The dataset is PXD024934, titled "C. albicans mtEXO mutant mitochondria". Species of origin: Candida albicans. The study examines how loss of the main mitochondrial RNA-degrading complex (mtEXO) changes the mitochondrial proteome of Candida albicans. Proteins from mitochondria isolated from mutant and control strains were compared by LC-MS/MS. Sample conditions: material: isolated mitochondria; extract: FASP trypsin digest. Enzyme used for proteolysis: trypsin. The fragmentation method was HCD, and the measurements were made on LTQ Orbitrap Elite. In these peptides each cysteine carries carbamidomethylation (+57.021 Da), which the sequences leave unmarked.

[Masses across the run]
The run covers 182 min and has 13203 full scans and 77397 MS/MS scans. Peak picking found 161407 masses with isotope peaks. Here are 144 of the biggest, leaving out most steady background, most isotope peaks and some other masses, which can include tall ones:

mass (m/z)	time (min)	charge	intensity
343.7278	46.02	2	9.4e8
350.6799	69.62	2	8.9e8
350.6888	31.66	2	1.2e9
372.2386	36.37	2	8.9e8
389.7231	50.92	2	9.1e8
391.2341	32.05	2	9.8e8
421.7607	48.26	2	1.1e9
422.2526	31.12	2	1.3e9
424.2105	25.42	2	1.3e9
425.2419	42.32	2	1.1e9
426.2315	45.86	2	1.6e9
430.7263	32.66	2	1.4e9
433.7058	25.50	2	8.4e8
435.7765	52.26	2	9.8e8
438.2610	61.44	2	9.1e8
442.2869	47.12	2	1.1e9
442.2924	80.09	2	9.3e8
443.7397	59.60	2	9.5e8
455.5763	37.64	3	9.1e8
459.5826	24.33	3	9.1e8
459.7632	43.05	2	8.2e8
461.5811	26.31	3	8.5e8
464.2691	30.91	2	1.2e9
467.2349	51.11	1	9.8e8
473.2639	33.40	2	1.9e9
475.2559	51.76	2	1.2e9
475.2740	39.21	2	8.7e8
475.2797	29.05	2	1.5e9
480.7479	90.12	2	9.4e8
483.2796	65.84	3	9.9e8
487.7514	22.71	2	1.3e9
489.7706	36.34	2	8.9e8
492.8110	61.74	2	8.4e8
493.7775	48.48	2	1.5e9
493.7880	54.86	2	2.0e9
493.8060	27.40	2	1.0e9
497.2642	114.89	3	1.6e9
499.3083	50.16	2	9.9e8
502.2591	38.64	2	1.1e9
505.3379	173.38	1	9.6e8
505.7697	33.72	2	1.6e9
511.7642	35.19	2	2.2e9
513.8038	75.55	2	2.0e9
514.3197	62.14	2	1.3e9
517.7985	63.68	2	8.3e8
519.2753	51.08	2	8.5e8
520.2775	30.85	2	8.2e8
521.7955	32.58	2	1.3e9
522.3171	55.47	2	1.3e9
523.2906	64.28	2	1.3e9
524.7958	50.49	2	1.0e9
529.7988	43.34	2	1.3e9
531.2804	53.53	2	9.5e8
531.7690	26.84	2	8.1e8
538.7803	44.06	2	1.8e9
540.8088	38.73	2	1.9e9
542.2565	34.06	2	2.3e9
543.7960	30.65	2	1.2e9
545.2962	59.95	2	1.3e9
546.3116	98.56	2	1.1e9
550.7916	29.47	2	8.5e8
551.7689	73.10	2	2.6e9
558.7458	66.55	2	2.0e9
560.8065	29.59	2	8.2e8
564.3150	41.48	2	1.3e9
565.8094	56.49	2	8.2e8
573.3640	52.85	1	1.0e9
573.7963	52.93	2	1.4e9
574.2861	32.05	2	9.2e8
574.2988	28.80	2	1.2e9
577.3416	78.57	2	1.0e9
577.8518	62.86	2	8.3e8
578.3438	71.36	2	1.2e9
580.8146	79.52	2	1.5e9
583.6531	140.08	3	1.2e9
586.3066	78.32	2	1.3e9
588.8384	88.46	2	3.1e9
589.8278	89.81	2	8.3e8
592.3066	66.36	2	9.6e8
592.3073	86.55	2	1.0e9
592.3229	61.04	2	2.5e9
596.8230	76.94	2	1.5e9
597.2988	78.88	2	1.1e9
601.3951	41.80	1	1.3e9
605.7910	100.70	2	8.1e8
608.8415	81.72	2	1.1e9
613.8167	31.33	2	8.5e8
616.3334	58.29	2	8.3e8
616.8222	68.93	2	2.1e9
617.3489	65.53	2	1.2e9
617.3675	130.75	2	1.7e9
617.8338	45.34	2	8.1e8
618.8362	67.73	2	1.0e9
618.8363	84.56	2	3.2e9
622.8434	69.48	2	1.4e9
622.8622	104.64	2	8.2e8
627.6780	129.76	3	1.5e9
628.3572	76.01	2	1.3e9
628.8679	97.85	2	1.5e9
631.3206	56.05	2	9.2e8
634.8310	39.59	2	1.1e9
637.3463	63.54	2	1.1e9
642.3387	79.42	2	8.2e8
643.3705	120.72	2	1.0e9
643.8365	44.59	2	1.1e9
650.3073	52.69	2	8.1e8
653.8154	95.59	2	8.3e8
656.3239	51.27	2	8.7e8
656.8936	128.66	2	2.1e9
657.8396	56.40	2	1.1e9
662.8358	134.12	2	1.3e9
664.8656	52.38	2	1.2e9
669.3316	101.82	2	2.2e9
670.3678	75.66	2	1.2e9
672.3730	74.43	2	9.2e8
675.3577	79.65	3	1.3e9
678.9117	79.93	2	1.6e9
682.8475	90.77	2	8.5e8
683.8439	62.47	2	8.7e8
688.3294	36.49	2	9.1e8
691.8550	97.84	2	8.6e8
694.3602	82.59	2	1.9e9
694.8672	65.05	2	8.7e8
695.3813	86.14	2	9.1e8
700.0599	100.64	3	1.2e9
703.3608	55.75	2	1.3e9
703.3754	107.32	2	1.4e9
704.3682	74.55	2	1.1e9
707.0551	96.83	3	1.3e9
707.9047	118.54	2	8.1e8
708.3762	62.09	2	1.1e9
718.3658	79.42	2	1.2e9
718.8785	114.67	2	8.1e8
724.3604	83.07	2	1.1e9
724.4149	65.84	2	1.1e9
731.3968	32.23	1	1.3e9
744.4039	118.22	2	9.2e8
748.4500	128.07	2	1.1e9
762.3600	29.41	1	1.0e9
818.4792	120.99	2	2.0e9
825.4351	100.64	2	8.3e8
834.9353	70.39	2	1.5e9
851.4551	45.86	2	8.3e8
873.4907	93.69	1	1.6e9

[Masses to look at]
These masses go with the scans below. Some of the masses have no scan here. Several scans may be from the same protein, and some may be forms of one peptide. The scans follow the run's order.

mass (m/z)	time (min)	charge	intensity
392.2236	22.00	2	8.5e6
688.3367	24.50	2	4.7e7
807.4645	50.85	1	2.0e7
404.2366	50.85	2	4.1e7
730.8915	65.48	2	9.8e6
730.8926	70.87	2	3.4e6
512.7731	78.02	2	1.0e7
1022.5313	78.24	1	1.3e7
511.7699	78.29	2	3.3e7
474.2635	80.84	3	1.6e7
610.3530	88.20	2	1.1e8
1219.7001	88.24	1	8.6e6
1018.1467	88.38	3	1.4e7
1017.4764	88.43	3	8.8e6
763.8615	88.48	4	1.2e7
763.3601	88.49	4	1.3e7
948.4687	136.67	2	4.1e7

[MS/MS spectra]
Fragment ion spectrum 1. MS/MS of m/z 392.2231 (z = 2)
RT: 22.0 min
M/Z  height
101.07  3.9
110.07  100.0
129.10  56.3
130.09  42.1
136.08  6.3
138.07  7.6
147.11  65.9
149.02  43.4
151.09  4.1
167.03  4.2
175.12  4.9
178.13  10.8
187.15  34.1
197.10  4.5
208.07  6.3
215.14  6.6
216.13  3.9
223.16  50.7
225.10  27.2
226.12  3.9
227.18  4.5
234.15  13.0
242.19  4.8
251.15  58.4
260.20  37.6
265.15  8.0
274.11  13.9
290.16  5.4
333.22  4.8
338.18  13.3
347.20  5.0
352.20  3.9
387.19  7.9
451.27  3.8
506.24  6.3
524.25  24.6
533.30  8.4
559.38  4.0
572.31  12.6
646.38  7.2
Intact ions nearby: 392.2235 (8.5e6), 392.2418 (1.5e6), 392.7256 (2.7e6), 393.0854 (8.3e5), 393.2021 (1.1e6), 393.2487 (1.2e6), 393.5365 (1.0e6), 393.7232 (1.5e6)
Peak assignments: 147.11 -> y_1, 260.20 -> y_2, 533.30 -> y_5, 646.38 -> y_6, 251.15 -> b_2, 352.20 -> b_3, 524.25 -> b_5, 129.10 -> y_1-H2O, 130.09 -> y_1-NH3, 242.19 -> y_2-H2O, 506.24 -> b_5-H2O, 223.16 -> a_2, 187.15 -> internal LT-CO, 215.14 -> internal LT, 274.11 -> internal TGD, 387.19 -> internal LTGD, 110.07 -> Imm-H
First choice: HLTGDIK
Est. probability: 0.99

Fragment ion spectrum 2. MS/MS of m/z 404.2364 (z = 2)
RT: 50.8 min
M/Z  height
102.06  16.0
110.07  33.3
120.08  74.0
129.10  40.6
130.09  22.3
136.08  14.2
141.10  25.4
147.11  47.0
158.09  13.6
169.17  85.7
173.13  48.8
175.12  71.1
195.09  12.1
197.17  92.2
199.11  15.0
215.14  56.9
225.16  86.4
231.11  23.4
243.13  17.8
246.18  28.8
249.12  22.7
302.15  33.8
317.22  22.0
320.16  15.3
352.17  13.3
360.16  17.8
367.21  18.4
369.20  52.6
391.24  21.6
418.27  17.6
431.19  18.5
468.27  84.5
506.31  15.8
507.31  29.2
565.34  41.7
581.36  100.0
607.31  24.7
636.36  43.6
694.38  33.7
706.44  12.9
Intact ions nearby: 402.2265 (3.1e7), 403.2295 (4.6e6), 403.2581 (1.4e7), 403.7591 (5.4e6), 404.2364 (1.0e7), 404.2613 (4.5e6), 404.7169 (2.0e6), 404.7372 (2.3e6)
Peak assignments: 147.11 -> y_1, 246.18 -> y_2, 317.22 -> y_3, 418.27 -> y_4, 565.34 -> y_5, 694.38 -> y_6, 243.13 -> b_2, 129.10 -> y_1-H2O, 130.09 -> y_1-NH3, 215.14 -> a_2, 302.15 -> internal FTA-H2O, 320.16 -> internal FTA, 102.06 -> Imm-E, 120.08 -> Imm-F
First choice: IEFTAVK
Est. probability: 0.99

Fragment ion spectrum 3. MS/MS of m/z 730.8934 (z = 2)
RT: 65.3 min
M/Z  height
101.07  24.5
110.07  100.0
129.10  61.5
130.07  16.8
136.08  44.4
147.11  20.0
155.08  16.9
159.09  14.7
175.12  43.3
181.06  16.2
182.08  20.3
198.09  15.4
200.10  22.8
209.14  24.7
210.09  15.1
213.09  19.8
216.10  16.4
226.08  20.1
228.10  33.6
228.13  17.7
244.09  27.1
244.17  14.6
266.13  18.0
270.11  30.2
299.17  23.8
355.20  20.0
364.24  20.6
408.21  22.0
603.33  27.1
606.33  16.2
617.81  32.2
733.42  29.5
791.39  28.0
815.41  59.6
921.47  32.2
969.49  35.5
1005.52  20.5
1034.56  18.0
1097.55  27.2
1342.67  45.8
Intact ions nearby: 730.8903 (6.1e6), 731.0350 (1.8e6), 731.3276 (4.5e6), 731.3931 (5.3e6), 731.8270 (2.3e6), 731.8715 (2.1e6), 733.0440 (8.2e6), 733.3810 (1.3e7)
Peak assignments: 175.12 -> y_1, 606.33 -> y_6, 921.47 -> y_9, 1034.56 -> y_10, 200.10 -> b_2, 299.17 -> b_3, 101.07 -> a_1
First choice: QAVQLSLDSGSTVR
Est. probability: 0.90

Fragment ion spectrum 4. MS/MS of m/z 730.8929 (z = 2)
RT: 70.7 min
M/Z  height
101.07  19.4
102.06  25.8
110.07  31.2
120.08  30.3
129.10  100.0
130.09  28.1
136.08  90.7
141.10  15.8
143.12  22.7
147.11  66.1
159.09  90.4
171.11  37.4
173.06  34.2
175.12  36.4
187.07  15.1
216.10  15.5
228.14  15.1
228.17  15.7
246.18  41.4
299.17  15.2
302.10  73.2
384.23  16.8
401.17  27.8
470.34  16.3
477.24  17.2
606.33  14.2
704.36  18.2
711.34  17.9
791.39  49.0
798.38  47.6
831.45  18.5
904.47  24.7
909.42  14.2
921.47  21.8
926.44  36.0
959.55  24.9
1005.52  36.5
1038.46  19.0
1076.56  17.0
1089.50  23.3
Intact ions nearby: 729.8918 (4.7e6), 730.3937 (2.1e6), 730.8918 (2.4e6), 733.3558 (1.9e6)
The same precursor as scan 3, but 5 min later. Shared peaks include scan 3's b_3, y_1, y_6 and y_9.
Peak assignments: 175.12 -> y_1, 606.33 -> y_6, 921.47 -> y_9, 299.17 -> b_3, 101.07 -> a_1
First choice: QAVQLSLDSGSTVR
Est. probability: 0.90

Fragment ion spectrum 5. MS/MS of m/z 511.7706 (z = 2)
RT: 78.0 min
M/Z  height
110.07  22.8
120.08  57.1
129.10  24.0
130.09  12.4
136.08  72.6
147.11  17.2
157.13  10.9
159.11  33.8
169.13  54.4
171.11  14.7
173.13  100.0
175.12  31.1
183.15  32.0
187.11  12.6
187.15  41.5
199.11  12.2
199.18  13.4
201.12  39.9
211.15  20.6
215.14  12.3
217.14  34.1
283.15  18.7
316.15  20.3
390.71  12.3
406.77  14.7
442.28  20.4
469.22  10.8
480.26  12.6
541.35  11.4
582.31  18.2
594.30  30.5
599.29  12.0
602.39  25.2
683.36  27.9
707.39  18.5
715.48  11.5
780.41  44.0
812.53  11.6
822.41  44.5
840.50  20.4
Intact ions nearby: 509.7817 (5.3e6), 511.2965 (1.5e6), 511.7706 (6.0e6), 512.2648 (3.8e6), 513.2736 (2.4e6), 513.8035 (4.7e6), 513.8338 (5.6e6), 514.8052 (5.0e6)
Peak assignments: 175.12 -> y_1, 480.26 -> y_4, 594.30 -> y_5, 707.39 -> y_6, 822.41 -> y_7, 201.12 -> b_2, 316.15 -> b_3, 173.13 -> a_2, 120.08 -> Imm-F
First choice: SLDINFTGR
Est. probability: 0.99

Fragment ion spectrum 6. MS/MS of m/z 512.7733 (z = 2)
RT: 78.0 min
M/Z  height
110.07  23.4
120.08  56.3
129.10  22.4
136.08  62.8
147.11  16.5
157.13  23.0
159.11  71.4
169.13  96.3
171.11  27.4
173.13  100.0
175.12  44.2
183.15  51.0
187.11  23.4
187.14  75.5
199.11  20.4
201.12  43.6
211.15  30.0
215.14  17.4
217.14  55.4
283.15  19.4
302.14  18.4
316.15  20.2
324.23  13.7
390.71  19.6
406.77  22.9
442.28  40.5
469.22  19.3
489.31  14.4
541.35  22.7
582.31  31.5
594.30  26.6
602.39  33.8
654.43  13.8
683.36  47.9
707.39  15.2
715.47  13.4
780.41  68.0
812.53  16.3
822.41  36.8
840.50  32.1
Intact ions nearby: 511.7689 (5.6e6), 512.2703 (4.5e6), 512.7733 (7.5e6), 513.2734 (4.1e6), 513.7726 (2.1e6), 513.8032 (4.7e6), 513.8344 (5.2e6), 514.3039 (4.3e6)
Peak assignments: 175.12 -> y_1, 594.30 -> y_5, 707.39 -> y_6, 822.41 -> y_7, 201.12 -> b_2, 316.15 -> b_3, 173.13 -> a_2, 120.08 -> Imm-F
First choice: SLDINFTGR at M+2
Est. probability: 0.98

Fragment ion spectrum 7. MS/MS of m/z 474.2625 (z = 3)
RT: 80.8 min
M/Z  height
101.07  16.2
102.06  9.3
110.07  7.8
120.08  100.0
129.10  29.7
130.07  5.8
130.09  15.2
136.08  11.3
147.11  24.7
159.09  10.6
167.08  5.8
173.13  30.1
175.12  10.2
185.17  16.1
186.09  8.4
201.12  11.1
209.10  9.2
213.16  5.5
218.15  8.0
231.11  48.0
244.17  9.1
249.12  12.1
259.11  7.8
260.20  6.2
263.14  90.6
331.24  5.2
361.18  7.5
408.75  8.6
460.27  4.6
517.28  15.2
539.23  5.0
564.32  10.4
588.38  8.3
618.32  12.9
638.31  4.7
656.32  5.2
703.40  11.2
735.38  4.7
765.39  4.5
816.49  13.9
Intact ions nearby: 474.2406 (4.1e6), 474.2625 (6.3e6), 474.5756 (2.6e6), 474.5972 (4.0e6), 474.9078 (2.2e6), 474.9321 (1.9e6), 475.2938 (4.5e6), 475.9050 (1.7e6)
Peak assignments: 147.11 -> y_1, 218.15 -> y_2, 331.24 -> y_3, 588.38 -> y_5, 703.40 -> y_6, 816.49 -> y_7, 408.75 -> y_7²⁺, 129.10 -> y_1-H2O, 130.09 -> y_1-NH3, 201.12 -> y_2-NH3, 564.32 -> y_10-NH3²⁺, 259.11 -> b_2-H2O, 102.06 -> a_1, 249.12 -> a_2, 101.07 -> Imm-Q, 120.08 -> Imm-F
First choice: EFQSILDKELAK
Est. probability: 0.99

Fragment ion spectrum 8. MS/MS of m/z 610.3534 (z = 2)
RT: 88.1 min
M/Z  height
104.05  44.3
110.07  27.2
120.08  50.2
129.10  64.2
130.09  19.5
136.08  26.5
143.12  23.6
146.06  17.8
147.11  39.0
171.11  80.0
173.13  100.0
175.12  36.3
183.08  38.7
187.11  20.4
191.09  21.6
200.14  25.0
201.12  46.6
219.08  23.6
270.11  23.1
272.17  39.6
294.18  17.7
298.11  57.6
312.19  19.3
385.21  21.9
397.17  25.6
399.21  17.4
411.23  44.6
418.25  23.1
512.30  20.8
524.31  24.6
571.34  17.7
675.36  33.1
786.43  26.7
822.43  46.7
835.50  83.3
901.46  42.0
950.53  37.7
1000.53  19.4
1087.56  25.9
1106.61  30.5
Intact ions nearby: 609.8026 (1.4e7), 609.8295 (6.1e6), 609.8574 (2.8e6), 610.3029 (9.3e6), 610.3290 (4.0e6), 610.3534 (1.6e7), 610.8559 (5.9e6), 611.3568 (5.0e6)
Peak assignments: 147.11 -> y_1, 411.23 -> y_3, 524.31 -> y_4, 835.50 -> y_7, 418.25 -> y_7²⁺, 950.53 -> y_8, 1106.61 -> y_10, 171.11 -> b_2, 385.21 -> b_4, 129.10 -> y_1-H2O, 130.09 -> y_1-NH3, 143.12 -> a_2, 294.18 -> internal PTL-H2O, 312.19 -> internal PTL, 136.08 -> Imm-Y
First choice: IGVDPTLITYK
Est. probability: 0.99

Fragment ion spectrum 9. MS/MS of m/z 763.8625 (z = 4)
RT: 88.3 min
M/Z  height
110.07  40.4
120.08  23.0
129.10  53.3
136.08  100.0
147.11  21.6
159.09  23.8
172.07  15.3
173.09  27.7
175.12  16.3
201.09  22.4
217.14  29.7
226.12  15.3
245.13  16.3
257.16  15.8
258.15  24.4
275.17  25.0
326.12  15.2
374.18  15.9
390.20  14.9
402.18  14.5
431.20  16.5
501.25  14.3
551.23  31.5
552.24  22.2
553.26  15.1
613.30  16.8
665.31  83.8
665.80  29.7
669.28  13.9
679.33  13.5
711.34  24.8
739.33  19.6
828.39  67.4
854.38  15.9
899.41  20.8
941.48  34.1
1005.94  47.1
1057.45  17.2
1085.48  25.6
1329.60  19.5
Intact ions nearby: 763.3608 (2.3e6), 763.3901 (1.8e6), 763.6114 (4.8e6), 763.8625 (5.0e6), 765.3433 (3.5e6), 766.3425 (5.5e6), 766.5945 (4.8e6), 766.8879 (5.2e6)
Peak assignments: 147.11 -> y_1, 275.17 -> y_2, 390.20 -> y_3, 553.26 -> y_4, 711.34 -> y_6, 1005.94 -> y_17²⁺, 552.24 -> b_5, 828.39 -> b_7, 941.48 -> b_8, 129.10 -> y_1-H2O, 257.16 -> y_2-H2O, 258.15 -> y_2-NH3, 1085.48 -> y_9-NH3, 110.07 -> Imm-H, 136.08 -> Imm-Y
First choice: EHDLGIYIVPSEDQHQSEYVSAYDQK at M+2
Est. probability: 0.90

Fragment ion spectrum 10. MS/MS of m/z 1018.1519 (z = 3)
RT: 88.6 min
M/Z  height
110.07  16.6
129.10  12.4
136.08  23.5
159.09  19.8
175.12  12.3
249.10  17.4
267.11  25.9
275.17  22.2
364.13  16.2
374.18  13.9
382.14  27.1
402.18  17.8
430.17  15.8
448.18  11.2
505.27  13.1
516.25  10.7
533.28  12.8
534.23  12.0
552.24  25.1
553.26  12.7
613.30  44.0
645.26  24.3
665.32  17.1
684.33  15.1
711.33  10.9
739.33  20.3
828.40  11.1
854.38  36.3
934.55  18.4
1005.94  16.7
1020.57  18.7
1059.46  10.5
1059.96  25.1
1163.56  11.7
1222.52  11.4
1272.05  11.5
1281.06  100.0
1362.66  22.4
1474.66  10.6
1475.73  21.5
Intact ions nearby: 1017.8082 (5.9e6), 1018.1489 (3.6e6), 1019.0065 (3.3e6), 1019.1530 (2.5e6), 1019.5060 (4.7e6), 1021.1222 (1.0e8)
Peak assignments: 275.17 -> y_2, 553.26 -> y_4, 711.33 -> y_6, 1005.94 -> y_17²⁺, 267.11 -> b_2, 382.14 -> b_3, 552.24 -> b_5, 665.32 -> b_6, 828.40 -> b_7, 129.10 -> y_1-H2O, 249.10 -> b_2-H2O, 364.13 -> b_3-H2O, 534.23 -> b_5-H2O, 110.07 -> Imm-H, 136.08 -> Imm-Y
First choice: EHDLGIYIVPSEDQHQSEYVSAYDQK at M+2
Est. probability: 0.90

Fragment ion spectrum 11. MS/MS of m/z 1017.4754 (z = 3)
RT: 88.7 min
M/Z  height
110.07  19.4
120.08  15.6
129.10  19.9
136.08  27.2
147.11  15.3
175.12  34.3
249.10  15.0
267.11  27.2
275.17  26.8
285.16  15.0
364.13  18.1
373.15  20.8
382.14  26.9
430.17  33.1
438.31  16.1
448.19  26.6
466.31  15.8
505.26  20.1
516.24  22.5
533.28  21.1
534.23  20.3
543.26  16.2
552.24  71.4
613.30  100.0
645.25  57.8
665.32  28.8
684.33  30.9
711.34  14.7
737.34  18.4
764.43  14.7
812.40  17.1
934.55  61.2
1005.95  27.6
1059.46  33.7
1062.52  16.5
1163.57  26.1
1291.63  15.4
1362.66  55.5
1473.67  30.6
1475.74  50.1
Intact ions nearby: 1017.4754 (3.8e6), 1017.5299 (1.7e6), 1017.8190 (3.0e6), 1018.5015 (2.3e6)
Peak assignments: 147.11 -> y_1, 275.17 -> y_2, 711.34 -> y_6, 1005.95 -> y_17²⁺, 267.11 -> b_2, 382.14 -> b_3, 552.24 -> b_5, 665.32 -> b_6, 129.10 -> y_1-H2O, 249.10 -> b_2-H2O, 364.13 -> b_3-H2O, 534.23 -> b_5-H2O, 110.07 -> Imm-H, 136.08 -> Imm-Y
First choice: EHDLGIYIVPSEDQHQSEYVSAYDQK
Est. probability: 0.90

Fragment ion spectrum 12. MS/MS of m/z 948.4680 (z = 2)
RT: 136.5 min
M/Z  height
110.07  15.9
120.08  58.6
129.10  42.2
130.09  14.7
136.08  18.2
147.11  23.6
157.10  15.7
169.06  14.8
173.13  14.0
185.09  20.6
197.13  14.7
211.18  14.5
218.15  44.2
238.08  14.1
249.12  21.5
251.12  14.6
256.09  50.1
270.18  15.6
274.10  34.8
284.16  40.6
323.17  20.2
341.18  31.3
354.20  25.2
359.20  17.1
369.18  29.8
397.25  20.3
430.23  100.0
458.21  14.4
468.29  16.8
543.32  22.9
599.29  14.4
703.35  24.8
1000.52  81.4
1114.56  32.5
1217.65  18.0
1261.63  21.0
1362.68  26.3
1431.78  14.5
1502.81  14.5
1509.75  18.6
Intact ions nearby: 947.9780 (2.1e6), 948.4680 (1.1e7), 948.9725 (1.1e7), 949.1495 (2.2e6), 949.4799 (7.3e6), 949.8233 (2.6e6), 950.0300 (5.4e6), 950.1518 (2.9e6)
Peak assignments: 147.11 -> y_1, 218.15 -> y_2, 430.23 -> y_4, 543.32 -> y_5, 703.35 -> y_6, 1000.52 -> y_9, 1114.56 -> y_10, 1261.63 -> y_11, 1362.68 -> y_12, 1509.75 -> y_13, 274.10 -> b_3, 129.10 -> y_1-H2O, 130.09 -> y_1-NH3, 169.06 -> b_2-H2O, 256.09 -> b_3-H2O, 369.18 -> b_4-H2O, 157.10 -> internal PS-CO, 185.09 -> internal PS, 249.12 -> internal FT, 458.21 -> internal PSLC, 120.08 -> Imm-F
First choice: EGSIFTFNPSLCLPDAK
Est. probability: 0.99

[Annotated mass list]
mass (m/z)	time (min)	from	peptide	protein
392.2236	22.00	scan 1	HLTGDIK	Xaa-Pro aminopeptidase (A0A1D8PG26)
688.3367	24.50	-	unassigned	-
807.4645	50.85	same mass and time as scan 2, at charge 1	IEFTAVK	Xaa-Pro aminopeptidase (A0A1D8PG26)
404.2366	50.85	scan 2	IEFTAVK	Xaa-Pro aminopeptidase (A0A1D8PG26)
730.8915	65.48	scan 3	QAVQLSLDSGSTVR	Xaa-Pro aminopeptidase (A0A1D8PG26)
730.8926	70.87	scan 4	QAVQLSLDSGSTVR	Xaa-Pro aminopeptidase (A0A1D8PG26)
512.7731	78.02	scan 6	SLDINFTGR at M+2	Xaa-Pro aminopeptidase (A0A1D8PG26)
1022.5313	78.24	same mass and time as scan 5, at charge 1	SLDINFTGR	Xaa-Pro aminopeptidase (A0A1D8PG26)
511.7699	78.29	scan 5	SLDINFTGR	Xaa-Pro aminopeptidase (A0A1D8PG26)
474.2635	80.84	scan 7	EFQSILDKELAK	Xaa-Pro aminopeptidase (A0A1D8PG26)
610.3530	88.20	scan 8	IGVDPTLITYK	Xaa-Pro aminopeptidase (A0A1D8PG26)
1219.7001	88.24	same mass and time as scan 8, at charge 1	IGVDPTLITYK	Xaa-Pro aminopeptidase (A0A1D8PG26)
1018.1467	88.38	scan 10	EHDLGIYIVPSEDQHQSEYVSAYDQK at M+2	Xaa-Pro aminopeptidase (A0A1D8PG26)
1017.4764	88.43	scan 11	EHDLGIYIVPSEDQHQSEYVSAYDQK	Xaa-Pro aminopeptidase (A0A1D8PG26)
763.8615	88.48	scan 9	EHDLGIYIVPSEDQHQSEYVSAYDQK at M+2	Xaa-Pro aminopeptidase (A0A1D8PG26)
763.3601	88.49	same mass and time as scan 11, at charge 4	EHDLGIYIVPSEDQHQSEYVSAYDQK	Xaa-Pro aminopeptidase (A0A1D8PG26)
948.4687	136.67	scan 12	EGSIFTFNPSLCLPDAK	Xaa-Pro aminopeptidase (A0A1D8PG26)

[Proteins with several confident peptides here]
- Scans 1, 2, 3, 4, 5, 6, 7, 8, 9, 10, 11 and 12: 8 peptides of Xaa-Pro aminopeptidase (CAALFM_C200360CA, A0A1D8PG26). These scans cover residues 51-67, 84-109, 180-204, 208-219, 225-231, 255-263 and 275-281 of its 699 residues.